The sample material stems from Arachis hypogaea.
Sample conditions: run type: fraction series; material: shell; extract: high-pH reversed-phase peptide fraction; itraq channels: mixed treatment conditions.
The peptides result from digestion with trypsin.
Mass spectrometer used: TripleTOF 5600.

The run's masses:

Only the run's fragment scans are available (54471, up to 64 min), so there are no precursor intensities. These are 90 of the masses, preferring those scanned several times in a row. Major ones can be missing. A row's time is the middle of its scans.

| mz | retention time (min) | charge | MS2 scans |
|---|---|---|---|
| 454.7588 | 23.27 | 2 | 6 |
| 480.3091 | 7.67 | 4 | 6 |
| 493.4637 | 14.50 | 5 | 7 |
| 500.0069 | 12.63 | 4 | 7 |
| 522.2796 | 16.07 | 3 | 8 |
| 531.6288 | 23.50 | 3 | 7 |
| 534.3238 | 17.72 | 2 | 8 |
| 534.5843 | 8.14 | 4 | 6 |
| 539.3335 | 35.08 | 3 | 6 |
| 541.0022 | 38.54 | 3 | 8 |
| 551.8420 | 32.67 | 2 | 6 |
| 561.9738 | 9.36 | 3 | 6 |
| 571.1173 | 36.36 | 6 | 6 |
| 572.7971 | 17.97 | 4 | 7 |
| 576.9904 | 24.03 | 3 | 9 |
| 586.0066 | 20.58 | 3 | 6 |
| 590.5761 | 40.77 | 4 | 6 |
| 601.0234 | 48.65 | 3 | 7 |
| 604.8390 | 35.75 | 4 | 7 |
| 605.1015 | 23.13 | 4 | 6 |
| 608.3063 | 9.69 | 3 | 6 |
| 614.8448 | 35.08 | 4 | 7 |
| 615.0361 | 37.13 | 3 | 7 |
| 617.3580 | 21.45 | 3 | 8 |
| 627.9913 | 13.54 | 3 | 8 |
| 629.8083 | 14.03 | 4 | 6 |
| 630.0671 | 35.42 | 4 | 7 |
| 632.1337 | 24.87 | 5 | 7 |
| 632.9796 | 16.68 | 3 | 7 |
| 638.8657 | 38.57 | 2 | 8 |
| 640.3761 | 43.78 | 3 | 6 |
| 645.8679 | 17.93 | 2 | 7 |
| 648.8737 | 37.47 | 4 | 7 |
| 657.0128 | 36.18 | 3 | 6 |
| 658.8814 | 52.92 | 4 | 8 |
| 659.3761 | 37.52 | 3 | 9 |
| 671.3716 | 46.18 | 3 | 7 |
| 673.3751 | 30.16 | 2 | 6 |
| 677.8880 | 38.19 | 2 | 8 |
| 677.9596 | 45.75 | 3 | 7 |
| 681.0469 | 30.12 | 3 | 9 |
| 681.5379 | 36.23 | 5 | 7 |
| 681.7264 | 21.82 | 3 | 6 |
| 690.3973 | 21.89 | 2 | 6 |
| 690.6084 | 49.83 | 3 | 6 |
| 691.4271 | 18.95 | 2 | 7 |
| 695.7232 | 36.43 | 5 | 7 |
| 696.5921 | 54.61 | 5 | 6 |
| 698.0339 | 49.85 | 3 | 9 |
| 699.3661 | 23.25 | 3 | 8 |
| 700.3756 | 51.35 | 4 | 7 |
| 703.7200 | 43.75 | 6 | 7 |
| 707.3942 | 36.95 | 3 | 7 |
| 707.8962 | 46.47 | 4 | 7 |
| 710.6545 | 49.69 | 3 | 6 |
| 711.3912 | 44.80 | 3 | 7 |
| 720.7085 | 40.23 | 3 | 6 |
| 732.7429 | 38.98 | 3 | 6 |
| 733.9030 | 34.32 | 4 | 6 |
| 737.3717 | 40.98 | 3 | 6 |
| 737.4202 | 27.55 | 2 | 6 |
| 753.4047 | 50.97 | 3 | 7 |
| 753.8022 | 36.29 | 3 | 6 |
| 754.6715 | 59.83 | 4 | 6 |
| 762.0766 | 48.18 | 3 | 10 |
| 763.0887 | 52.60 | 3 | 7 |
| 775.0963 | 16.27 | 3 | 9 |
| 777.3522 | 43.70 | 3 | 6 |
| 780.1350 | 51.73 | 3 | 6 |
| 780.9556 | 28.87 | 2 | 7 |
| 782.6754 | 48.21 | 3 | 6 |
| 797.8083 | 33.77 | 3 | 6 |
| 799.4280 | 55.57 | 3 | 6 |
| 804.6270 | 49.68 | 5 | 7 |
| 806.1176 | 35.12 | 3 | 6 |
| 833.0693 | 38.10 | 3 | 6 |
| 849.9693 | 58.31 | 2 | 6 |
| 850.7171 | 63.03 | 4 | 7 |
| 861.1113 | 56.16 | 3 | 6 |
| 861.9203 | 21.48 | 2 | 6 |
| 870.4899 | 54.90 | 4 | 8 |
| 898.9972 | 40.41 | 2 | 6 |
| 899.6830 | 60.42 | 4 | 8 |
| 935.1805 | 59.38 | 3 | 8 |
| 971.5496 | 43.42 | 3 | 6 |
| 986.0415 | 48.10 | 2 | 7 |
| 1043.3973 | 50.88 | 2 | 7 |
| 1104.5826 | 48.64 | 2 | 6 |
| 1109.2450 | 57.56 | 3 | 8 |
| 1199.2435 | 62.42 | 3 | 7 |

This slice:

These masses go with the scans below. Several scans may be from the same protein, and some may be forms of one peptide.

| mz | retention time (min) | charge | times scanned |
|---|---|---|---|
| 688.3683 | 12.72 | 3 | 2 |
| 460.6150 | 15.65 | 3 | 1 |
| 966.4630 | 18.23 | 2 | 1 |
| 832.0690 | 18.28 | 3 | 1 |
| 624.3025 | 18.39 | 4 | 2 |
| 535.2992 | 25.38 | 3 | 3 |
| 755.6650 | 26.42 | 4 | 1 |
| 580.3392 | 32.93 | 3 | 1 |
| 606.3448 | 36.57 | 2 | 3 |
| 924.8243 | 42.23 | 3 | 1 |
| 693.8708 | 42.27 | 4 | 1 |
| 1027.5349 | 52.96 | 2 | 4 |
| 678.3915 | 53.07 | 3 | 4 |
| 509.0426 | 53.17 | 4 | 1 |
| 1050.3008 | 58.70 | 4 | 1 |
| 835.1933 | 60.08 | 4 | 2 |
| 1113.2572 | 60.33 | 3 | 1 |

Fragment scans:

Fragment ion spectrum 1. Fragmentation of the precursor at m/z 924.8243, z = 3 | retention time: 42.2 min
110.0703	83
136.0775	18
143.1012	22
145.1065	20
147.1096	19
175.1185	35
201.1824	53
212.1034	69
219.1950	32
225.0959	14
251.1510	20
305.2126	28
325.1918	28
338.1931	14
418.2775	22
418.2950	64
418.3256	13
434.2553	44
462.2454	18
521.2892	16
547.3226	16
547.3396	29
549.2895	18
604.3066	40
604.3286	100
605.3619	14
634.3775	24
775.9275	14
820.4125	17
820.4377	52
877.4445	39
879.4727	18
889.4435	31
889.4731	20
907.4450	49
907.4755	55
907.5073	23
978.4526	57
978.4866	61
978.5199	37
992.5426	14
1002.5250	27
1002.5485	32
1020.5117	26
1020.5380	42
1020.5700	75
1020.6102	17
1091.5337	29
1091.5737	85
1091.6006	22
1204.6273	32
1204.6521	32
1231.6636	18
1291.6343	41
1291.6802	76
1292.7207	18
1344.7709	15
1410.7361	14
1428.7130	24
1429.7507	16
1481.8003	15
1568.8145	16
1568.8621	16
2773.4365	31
Fragment assignments: [(110.0703, "immonium H"), (175.1185, "y1"), (212.1034, "internal PN"), (225.0959, "internal HS"), (251.1510, "internal LH"), (305.2126, "cleaved tag"), (418.2950, "b1"), (462.2454, "internal PNLH"), (547.3396, "b2"), (604.3286, "y6"), (634.3775, "b3"), (820.4377, "b5"), (879.4727, "a6"), (889.4435, "b6-H2O"), (889.4731, "b14-NH3^2+"), (907.4755, "b6"), (978.4526, "y10"), (1002.5485, "b7-H2O"), (1020.5380, "b7"), (1091.5337, "y11"), (1204.6273, "y12"), (1231.6636, "b9"), (1291.6802, "y13"), (1410.7361, "y14-H2O"), (1428.7130, "y14"), (1481.8003, "b11"), (1568.8145, "b12")]
Shortlist:
  (+304.21)-IESADSIPNLHSIITASDGAMVAR, 99%

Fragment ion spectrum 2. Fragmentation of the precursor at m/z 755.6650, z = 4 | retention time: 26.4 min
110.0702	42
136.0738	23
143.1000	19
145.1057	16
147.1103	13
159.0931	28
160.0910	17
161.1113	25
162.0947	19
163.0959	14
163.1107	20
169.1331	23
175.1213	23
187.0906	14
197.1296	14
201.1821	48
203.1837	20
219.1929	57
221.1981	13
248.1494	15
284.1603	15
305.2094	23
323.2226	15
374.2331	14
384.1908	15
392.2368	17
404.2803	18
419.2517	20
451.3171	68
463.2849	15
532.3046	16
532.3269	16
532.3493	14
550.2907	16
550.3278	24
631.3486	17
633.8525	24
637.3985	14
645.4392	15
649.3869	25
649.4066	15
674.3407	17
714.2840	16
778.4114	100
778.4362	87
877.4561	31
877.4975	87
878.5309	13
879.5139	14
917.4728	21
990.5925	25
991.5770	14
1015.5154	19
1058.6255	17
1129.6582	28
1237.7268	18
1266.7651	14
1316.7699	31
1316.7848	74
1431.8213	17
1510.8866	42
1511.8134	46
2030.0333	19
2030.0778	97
Fragment assignments: [(175.1213, "y1"), (284.1603, "internal PVS"), (463.2849, "b2"), (532.3046, "b3-H2O"), (550.3278, "b3"), (649.3869, "b4"), (674.3407, "y5"), (778.4362, "b5"), (877.4975, "b6"), (917.4728, "y13^2+"), (990.5925, "b7"), (1316.7848, "y8"), (1431.8213, "y9"), (2030.0778, "y15")]
Shortlist:
  (+304.21)-SASVEVIPVSAEDDPK(+304.21)IEEQLR, 90%

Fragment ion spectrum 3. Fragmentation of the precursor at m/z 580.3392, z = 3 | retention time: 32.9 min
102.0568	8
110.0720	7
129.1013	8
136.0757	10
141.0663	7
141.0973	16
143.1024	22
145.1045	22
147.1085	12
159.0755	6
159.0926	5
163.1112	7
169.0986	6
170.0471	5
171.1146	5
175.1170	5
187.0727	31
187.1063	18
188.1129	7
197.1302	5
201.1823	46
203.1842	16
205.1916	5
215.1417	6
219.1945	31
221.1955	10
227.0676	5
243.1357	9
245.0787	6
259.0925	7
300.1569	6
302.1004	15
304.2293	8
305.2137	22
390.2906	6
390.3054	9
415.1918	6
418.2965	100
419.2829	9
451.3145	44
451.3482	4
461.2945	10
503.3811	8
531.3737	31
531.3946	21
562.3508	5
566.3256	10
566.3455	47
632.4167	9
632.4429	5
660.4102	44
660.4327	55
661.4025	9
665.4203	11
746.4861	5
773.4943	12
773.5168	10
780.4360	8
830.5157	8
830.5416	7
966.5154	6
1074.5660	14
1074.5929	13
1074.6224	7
Fragment assignments: [(300.1569, "internal ELG"), (302.1004, "internal GED"), (305.2137, "cleaved tag"), (390.3054, "a1"), (418.2965, "b1"), (451.3145, "y1"), (503.3811, "a2"), (531.3737, "b2"), (566.3455, "y2"), (632.4167, "a3"), (660.4327, "b3"), (665.4203, "y3"), (773.5168, "b4"), (780.4360, "y4"), (830.5416, "b5"), (966.5154, "y6"), (1074.5929, "b7")]
Shortlist:
  (+304.21)-LLELGEDVDK(+304.21), 99%

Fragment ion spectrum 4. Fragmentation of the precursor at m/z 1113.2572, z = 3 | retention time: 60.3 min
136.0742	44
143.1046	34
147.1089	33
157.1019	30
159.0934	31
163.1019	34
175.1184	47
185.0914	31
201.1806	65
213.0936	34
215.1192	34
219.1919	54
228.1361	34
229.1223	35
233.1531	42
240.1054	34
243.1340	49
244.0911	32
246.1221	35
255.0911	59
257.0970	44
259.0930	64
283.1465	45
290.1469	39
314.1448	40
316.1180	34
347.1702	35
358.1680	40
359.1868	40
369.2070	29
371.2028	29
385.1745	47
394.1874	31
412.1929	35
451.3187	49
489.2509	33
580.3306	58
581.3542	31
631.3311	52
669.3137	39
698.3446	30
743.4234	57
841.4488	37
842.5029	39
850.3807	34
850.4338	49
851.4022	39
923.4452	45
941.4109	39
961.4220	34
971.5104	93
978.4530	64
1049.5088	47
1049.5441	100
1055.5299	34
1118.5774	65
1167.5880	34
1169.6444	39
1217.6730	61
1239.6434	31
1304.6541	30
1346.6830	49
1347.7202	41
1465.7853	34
Fragment assignments: [(136.0742, "immonium Y"), (175.1184, "y1"), (314.1448, "internal QNA"), (580.3306, "b3"), (698.3446, "y6"), (923.4452, "y8-H2O"), (971.5104, "b6"), (1118.5774, "b7"), (1217.6730, "b8"), (1239.6434, "y22-H2O^2+"), (1346.6830, "b9"), (1465.7853, "y13")]
Shortlist:
  (+304.21)-GFAYVEFVEIDAVQNALLLNESELHGR, 90%

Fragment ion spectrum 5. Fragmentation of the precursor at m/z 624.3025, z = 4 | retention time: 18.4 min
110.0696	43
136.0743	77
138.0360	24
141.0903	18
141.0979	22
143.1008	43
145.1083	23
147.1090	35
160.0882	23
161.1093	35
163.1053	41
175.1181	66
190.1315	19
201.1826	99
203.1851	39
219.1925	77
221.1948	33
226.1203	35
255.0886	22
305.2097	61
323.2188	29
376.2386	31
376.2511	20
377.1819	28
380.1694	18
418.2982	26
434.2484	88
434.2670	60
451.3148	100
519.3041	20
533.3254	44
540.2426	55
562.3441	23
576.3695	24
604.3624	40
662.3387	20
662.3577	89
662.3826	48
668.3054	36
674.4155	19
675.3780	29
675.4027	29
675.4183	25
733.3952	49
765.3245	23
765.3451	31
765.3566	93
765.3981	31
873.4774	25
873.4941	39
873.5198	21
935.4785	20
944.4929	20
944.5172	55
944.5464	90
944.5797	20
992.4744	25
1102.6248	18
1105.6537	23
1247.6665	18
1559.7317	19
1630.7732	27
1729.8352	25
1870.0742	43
Fragment assignments: [(110.0696, "immonium H"), (136.0743, "immonium Y"), (175.1181, "y1"), (305.2097, "cleaved tag"), (377.1819, "y3"), (434.2484, "b1"), (540.2426, "y4"), (662.3577, "b3"), (668.3054, "y5"), (733.3952, "b4"), (765.3566, "y6"), (992.4744, "y9"), (1559.7317, "b11"), (1630.7732, "b12"), (1729.8352, "b13")]
Shortlist:
  (+304.21)-ELDAFDQQNHGAVPQYSDR, 99%

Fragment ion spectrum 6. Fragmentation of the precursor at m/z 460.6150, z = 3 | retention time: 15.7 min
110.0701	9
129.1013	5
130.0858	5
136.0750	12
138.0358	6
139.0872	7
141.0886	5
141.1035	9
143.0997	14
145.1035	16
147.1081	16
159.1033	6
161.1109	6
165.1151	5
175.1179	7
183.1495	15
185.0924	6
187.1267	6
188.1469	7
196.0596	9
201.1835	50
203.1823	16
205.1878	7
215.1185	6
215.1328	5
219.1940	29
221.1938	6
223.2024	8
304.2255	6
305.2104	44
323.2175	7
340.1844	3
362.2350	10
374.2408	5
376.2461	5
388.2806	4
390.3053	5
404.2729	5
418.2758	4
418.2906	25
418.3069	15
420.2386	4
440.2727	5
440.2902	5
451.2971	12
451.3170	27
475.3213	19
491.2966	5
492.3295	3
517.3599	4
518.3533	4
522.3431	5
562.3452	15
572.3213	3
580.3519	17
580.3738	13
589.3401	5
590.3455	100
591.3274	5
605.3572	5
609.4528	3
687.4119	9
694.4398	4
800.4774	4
Fragment assignments: [(305.2104, "cleaved tag"), (340.1844, "internal PLE"), (390.3053, "a1"), (418.2906, "b1"), (451.3170, "y1"), (475.3213, "b2"), (562.3452, "a3"), (580.3519, "y2"), (590.3455, "b3"), (800.4774, "b5")]
Shortlist:
  (+304.21)-IGDPLEK(+304.21), 65%

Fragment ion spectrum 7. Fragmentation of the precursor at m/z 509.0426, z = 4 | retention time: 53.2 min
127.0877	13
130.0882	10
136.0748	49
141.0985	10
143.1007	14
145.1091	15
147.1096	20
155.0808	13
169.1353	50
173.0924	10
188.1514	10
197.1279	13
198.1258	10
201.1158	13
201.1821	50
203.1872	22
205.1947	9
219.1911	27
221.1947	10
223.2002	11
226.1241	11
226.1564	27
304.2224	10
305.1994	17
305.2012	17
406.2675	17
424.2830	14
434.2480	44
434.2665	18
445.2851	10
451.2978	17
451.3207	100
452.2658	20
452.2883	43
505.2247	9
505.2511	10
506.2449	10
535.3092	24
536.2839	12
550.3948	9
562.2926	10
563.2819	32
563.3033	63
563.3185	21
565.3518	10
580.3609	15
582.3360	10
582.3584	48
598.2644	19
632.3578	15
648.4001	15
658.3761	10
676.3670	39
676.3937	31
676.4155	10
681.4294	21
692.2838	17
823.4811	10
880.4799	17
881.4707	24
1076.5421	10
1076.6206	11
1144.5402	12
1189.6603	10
Fragment assignments: [(136.0748, "immonium Y"), (406.2675, "a1"), (434.2480, "b1"), (451.3207, "y1"), (535.3092, "a2"), (563.3033, "b2"), (582.3584, "y2"), (658.3761, "b3-H2O"), (676.3937, "b3"), (681.4294, "y3"), (880.4799, "b5"), (1189.6603, "b8")]
Shortlist:
  (+304.21)-EELFGPVLYVMK(+304.21), 99%

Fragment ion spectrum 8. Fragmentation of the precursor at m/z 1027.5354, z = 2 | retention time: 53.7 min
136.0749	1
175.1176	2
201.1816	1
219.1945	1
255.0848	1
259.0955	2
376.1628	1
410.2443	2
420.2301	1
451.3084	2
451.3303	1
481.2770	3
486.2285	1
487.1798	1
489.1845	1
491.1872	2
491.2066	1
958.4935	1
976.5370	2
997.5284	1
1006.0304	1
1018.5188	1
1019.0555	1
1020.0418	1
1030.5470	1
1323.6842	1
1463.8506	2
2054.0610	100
Fragment assignments: [(136.0749, "immonium Y"), (175.1176, "y1"), (958.4935, "y8"), (997.5284, "b6"), (1018.5188, "prec-H2O^2+"), (2054.0610, "prec")]
Shortlist:
  (+304.21)-TEDYALVTHM(+15.99)LEVGR, 55%

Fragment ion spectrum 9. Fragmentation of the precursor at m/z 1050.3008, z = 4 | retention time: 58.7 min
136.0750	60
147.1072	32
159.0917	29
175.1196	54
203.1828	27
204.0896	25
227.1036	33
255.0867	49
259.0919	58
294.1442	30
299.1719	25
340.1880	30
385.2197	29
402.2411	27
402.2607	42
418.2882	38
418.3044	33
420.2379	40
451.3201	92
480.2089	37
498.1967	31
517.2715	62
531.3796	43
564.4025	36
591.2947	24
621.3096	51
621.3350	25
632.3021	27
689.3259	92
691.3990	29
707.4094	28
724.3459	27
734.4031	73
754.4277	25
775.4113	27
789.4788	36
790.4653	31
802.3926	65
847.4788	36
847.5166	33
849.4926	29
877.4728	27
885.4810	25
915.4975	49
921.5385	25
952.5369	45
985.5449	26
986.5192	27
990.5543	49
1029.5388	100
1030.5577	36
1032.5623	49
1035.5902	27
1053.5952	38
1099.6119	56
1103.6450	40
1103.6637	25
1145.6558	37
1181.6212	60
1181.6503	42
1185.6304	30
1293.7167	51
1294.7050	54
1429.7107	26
Fragment assignments: [(136.0750, "immonium Y"), (159.0917, "immonium W"), (451.3201, "y1"), (564.4025, "y2"), (691.3990, "b4"), (877.4728, "b5"), (990.5543, "b6"), (1099.6119, "y7"), (1103.6450, "b7")]
Shortlist:
  (+304.21)-SIEGWIILVTGVHEEAQEDDLQNAFGEYGEIK(+304.21), 60%

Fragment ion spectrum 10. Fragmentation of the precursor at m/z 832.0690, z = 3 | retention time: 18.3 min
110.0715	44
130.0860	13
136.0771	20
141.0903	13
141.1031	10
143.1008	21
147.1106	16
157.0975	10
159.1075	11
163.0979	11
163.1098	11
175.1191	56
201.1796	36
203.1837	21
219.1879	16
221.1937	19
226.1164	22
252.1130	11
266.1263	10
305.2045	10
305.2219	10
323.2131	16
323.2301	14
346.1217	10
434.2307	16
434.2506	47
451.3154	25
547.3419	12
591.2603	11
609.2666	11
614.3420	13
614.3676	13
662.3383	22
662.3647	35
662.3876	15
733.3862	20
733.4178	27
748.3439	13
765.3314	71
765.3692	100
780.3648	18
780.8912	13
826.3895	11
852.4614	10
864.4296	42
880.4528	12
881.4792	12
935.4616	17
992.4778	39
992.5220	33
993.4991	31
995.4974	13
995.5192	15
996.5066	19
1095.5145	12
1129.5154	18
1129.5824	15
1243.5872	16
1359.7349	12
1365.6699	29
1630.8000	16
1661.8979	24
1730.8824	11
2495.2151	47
The same neutral mass as scan 5, at another charge and at about the same time. The peaks in common include that scan's b1, b3, b12, y1 and y9.
Fragment assignments: [(110.0715, "immonium H"), (136.0771, "immonium Y"), (175.1191, "y1"), (266.1263, "internal HGA"), (434.2506, "b1"), (547.3419, "b2"), (662.3647, "b3"), (733.4178, "b4"), (780.3648, "b11^2+"), (826.3895, "prec-NH3^3+"), (864.4296, "y7"), (935.4616, "y8"), (992.4778, "y9"), (995.4974, "b6"), (1243.5872, "y11"), (1365.6699, "b9"), (1630.8000, "b12")]
Shortlist:
  (+304.21)-ELDAFDQQNHGAVPQYSDR, 99%

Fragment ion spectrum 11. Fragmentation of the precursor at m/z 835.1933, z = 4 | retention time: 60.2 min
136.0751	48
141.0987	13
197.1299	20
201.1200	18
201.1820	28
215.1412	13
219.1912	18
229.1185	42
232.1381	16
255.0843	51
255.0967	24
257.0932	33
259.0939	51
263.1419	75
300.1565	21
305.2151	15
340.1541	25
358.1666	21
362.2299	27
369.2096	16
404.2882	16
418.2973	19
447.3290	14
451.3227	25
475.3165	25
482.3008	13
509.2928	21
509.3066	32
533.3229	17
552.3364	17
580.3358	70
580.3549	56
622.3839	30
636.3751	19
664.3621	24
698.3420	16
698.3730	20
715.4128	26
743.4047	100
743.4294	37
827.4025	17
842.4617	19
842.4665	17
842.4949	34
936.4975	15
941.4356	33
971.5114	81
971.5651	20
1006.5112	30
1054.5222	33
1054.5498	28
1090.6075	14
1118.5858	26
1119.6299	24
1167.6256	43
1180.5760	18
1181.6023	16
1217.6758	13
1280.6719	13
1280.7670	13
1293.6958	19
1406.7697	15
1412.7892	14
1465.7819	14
The same neutral mass as scan 4, at another charge and at about the same time. The peaks in common include that scan's b3, b6, b7 and y13.
Fragment assignments: [(136.0751, "immonium Y"), (232.1381, "y2"), (300.1565, "internal IDA"), (362.2299, "b1"), (509.3066, "b2"), (552.3364, "a3"), (580.3358, "b3"), (743.4047, "b4"), (827.4025, "y7"), (842.4665, "b5"), (941.4356, "y8"), (971.5114, "b6"), (1054.5222, "y9"), (1118.5858, "b7"), (1167.6256, "y10"), (1280.6719, "y11"), (1465.7819, "y13")]
Shortlist:
  (+304.21)-GFAYVEFVEIDAVQNALLLNESELHGR, 99%

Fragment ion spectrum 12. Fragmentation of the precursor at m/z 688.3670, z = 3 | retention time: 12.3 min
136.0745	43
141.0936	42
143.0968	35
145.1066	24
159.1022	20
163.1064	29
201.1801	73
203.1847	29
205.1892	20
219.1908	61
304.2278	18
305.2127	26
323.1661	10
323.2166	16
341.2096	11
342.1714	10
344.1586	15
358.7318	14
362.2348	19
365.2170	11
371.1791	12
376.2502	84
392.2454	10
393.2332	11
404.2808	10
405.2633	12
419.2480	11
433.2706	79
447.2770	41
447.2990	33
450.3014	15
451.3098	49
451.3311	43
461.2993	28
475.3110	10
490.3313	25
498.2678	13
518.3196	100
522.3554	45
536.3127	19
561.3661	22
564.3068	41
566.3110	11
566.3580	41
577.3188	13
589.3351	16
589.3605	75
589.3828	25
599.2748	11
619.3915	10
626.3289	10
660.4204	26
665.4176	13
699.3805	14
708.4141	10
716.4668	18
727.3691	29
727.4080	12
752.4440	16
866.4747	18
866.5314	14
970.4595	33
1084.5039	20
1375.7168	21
Fragment assignments: [(136.0745, "immonium Y"), (305.2127, "cleaved tag"), (433.2706, "b1"), (451.3098, "y1"), (536.3127, "a2"), (564.3068, "b2"), (665.4176, "y3"), (699.3805, "a3"), (727.3691, "b3"), (752.4440, "y4"), (866.4747, "y5"), (970.4595, "b5"), (1084.5039, "b6")]
Shortlist:
  (+304.21)-QMYQDNINSVDK(+304.21), 99%

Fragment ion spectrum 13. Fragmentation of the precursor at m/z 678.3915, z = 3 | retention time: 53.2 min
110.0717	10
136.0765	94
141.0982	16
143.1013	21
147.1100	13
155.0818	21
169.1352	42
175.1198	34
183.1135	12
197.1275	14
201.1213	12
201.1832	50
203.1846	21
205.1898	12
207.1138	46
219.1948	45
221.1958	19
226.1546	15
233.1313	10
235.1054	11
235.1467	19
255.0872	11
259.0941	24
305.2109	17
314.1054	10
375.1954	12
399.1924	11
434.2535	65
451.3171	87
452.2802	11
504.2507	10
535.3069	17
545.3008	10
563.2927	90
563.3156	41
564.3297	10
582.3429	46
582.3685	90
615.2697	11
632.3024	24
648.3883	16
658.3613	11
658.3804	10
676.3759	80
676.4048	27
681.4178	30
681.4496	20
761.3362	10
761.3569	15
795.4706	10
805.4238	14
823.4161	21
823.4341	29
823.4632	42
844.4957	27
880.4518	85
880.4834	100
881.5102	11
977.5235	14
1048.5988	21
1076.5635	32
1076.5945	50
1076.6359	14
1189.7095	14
The same neutral mass as scan 7, at another charge and at about the same time. Recurring here: scan 7's b1, b2, b5, y1, y2 and y3.
Fragment assignments: [(136.0765, "immonium Y"), (155.0818, "internal GP"), (169.1352, "internal PV-CO"), (197.1275, "internal PV"), (305.2109, "cleaved tag"), (434.2535, "b1"), (451.3171, "y1"), (535.3069, "a2"), (563.2927, "b2"), (582.3685, "y2"), (648.3883, "a3"), (658.3804, "b3-H2O"), (676.3759, "b3"), (681.4178, "y3"), (805.4238, "b4-H2O"), (823.4632, "b4"), (844.4957, "y4"), (880.4834, "b5"), (977.5235, "b6"), (1048.5988, "a7"), (1076.5945, "b7")]
Shortlist:
  (+304.21)-EELFGPVLYVMK(+304.21), 99%

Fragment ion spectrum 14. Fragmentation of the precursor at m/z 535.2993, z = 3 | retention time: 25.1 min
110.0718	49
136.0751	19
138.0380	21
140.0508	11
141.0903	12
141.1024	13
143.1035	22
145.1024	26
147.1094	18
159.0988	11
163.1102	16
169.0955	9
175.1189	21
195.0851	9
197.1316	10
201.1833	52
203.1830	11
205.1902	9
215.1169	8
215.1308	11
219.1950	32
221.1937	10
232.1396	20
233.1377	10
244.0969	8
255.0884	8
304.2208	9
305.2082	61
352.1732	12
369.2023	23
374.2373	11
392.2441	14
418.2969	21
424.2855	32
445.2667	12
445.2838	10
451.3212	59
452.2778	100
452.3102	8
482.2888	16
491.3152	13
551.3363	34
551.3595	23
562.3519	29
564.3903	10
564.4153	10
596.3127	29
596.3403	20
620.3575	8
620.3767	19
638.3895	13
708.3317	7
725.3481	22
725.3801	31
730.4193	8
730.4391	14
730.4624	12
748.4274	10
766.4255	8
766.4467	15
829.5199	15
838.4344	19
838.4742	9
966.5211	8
Fragment assignments: [(110.0718, "immonium H"), (175.1189, "y1"), (215.1169, "y2-NH3"), (232.1396, "y2"), (233.1377, "y4-NH3^2+"), (352.1732, "y3-NH3"), (369.2023, "y3"), (424.2855, "a1"), (452.2778, "b1"), (482.2888, "y4"), (551.3595, "b2"), (596.3403, "y5"), (620.3767, "b3-H2O"), (638.3895, "b3"), (708.3317, "y6-NH3"), (725.3801, "y6"), (748.4274, "b4-H2O"), (766.4467, "b4"), (838.4742, "y7"), (966.5211, "y8")]
Shortlist:
  (+304.21)-FVSQLENLHGR, 99%

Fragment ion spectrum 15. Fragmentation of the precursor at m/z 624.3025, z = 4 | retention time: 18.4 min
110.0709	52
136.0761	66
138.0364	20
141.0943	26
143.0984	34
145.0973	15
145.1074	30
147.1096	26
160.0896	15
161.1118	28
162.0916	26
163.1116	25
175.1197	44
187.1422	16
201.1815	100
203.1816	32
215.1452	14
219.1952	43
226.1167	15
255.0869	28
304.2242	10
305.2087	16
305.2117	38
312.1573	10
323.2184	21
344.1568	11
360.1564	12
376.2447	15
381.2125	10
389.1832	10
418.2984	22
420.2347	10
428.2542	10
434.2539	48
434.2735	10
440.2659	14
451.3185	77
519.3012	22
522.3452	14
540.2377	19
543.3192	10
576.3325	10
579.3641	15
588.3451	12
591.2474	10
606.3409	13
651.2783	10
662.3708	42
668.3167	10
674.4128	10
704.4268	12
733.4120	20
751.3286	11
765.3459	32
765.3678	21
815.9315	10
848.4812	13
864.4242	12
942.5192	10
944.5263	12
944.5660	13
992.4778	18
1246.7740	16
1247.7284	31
Same precursor as scan 5 and at about the same time. Recurring here: scan 5's b1, b3, b4, y1, y4, y6 and y9.
Fragment assignments: [(110.0709, "immonium H"), (136.0761, "immonium Y"), (175.1197, "y1"), (305.2117, "cleaved tag"), (360.1564, "y3-NH3"), (389.1832, "internal PQY"), (434.2539, "b1"), (540.2377, "y4"), (651.2783, "y5-NH3"), (662.3708, "b3"), (733.4120, "b4"), (765.3459, "y6"), (864.4242, "y7"), (992.4778, "y9")]
Shortlist:
  (+304.21)-ELDAFDQQNHGAVPQYSDR, 90%

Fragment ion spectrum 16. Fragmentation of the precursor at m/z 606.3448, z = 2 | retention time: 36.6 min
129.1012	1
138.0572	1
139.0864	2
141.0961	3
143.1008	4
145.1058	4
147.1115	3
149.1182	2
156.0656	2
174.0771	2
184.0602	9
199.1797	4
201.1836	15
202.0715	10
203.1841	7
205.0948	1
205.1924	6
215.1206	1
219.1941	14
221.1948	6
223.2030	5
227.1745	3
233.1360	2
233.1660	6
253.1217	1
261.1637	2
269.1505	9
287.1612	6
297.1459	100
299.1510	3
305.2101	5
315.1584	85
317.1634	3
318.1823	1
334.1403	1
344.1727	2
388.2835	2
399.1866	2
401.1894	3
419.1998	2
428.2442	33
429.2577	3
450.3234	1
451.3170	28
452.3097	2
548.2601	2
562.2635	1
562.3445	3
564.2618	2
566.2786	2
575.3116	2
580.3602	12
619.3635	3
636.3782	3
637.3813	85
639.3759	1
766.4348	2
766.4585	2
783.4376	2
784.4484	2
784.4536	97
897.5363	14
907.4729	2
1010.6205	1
Fragment assignments: [(305.2101, "cleaved tag"), (318.1823, "internal LFG"), (334.1403, "internal FGE"), (428.2442, "b4"), (451.3170, "y1"), (562.3445, "y2-H2O"), (575.3116, "b5"), (580.3602, "y2"), (619.3635, "y3-H2O"), (637.3813, "y3"), (766.4348, "y4-H2O"), (784.4484, "y4"), (897.5363, "y5")]
Shortlist:
  SLNLFGEK(+304.21), 98%

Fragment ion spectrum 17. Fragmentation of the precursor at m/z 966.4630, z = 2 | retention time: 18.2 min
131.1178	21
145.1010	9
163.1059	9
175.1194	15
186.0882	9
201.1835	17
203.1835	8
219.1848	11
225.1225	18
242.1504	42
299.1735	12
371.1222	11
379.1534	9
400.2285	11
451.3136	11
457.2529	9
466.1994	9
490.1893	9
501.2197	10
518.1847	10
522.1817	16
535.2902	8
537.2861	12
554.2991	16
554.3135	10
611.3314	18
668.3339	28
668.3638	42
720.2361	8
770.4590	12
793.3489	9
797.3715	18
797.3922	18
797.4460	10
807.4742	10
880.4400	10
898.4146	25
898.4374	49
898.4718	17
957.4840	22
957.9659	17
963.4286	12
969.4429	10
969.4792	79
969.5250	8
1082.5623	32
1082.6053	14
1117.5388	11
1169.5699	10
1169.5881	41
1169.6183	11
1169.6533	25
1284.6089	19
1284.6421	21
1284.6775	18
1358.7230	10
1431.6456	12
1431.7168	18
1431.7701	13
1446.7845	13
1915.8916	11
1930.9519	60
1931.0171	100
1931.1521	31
Fragment assignments: [(175.1194, "y1"), (225.1225, "b2-NH3"), (242.1504, "b2"), (299.1735, "b3"), (400.2285, "y3"), (457.2529, "y4"), (537.2861, "y5-NH3"), (554.2991, "y5"), (611.3314, "y6"), (797.3922, "y8"), (880.4400, "y9-H2O"), (898.4374, "y9"), (963.4286, "b9"), (969.4792, "y10"), (1082.5623, "y11"), (1169.5881, "y12"), (1284.6089, "y13")]
Shortlist:
  LQGSDFDSLATEGGPGPQR, 99%

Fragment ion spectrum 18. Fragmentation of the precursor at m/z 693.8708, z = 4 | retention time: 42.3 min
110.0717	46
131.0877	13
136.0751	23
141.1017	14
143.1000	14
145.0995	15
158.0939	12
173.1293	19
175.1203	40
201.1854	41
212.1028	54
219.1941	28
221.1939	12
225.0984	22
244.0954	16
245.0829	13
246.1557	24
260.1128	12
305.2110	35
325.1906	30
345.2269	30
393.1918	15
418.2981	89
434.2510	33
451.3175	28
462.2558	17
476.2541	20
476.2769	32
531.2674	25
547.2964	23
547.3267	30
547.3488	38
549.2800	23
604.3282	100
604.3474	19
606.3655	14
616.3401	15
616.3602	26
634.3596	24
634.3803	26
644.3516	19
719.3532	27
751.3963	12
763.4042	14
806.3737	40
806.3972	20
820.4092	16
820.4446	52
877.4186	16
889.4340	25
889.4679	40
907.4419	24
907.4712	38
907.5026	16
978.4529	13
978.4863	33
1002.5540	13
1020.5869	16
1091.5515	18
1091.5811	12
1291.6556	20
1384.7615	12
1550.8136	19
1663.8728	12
The same neutral mass as scan 1, in a different charge state and at about the same time. Recurring here: scan 1's b3, b5, b6, y1, y6, y10, y11 and y13.
Fragment assignments: [(110.0717, "immonium H"), (158.0939, "y1-NH3"), (175.1203, "y1"), (212.1028, "internal PN"), (225.0984, "internal HS"), (244.0954, "internal DGA"), (246.1557, "y2"), (305.2110, "cleaved tag"), (325.1906, "internal IPN"), (345.2269, "y3"), (418.2981, "b1"), (547.2964, "y5"), (547.3488, "b2"), (549.2800, "internal PNLHS"), (604.3282, "y6"), (606.3655, "a3"), (616.3602, "b3-H2O"), (634.3803, "b3"), (719.3532, "y7"), (806.3737, "y8"), (820.4446, "b5"), (877.4186, "y9"), (889.4679, "b6-H2O"), (907.4712, "b6"), (978.4529, "y10"), (1002.5540, "b7-H2O"), (1091.5515, "y11"), (1291.6556, "y13"), (1550.8136, "b12-H2O"), (1663.8728, "b13-H2O")]
Shortlist:
  (+304.21)-IESADSIPNLHSIITASDGAMVAR, 99%

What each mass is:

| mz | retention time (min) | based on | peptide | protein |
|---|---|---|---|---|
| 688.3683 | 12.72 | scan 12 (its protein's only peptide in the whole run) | (+304.21)-QMYQDNINSVDK(+304.21) | GDSL esterase/lipase (A0A444X0E4) (rests on one peptide) |
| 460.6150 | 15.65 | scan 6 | (+304.21)-IGDPLEK(+304.21) (uncertain) | Aldehyde dehydrogenase family 7 member A1 (A0A445A1D6), if the peptide is right |
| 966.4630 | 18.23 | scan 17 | LQGSDFDSLATEGGPGPQR | RRM domain-containing protein (A0A445D6I7) |
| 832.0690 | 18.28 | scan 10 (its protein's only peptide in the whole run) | (+304.21)-ELDAFDQQNHGAVPQYSDR | RING-type domain-containing protein (A0A444WY25) (rests on one peptide) |
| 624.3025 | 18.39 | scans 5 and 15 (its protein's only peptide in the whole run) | (+304.21)-ELDAFDQQNHGAVPQYSDR | RING-type domain-containing protein (A0A444WY25) (rests on one peptide) |
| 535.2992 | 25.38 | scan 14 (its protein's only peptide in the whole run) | (+304.21)-FVSQLENLHGR | diaminopimelate epimerase (A0A445CJF2) (rests on one peptide) |
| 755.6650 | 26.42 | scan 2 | (+304.21)-SASVEVIPVSAEDDPK(+304.21)IEEQLR | Pyruvate kinase (A0A444YX87) |
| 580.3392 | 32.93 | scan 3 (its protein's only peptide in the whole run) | (+304.21)-LLELGEDVDK(+304.21) | Golgin candidate 6 (A0A444YYY1) (rests on one peptide) |
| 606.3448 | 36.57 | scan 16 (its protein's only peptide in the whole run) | SLNLFGEK(+304.21) | Apoptosis inhibitor 5 (A0A445DQT5) (rests on one peptide) |
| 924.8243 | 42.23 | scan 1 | (+304.21)-IESADSIPNLHSIITASDGAMVAR | Pyruvate kinase (A0A444YX87) |
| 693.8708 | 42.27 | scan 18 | (+304.21)-IESADSIPNLHSIITASDGAMVAR | Pyruvate kinase (A0A444YX87) |
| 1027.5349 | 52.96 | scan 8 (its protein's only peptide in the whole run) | (+304.21)-TEDYALVTHM(+15.99)LEVGR (uncertain) | HIT domain-containing protein (A0A444Z8S8), if the peptide is right (rests on one peptide) |
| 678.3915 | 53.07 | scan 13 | (+304.21)-EELFGPVLYVMK(+304.21) | Aldehyde dehydrogenase family 7 member A1 (A0A445A1D6) |
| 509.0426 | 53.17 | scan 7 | (+304.21)-EELFGPVLYVMK(+304.21) | Aldehyde dehydrogenase family 7 member A1 (A0A445A1D6) |
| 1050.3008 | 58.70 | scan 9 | (+304.21)-SIEGWIILVTGVHEEAQEDDLQNAFGEYGEIK(+304.21) (uncertain) | RRM domain-containing protein (A0A445D6I7), if the peptide is right |
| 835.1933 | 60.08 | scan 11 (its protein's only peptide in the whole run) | (+304.21)-GFAYVEFVEIDAVQNALLLNESELHGR | RRM domain-containing protein (A0A445BH67) (rests on one peptide) |
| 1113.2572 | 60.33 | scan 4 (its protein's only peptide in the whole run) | (+304.21)-GFAYVEFVEIDAVQNALLLNESELHGR | RRM domain-containing protein (A0A445BH67) (rests on one peptide) |

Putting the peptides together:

- Scans 1, 2 and 18: 2 peptides of Pyruvate kinase (Ahy_B05g073874, A0A444YX87). These scans cover residues 64-85 and 321-344 of its 539 residues.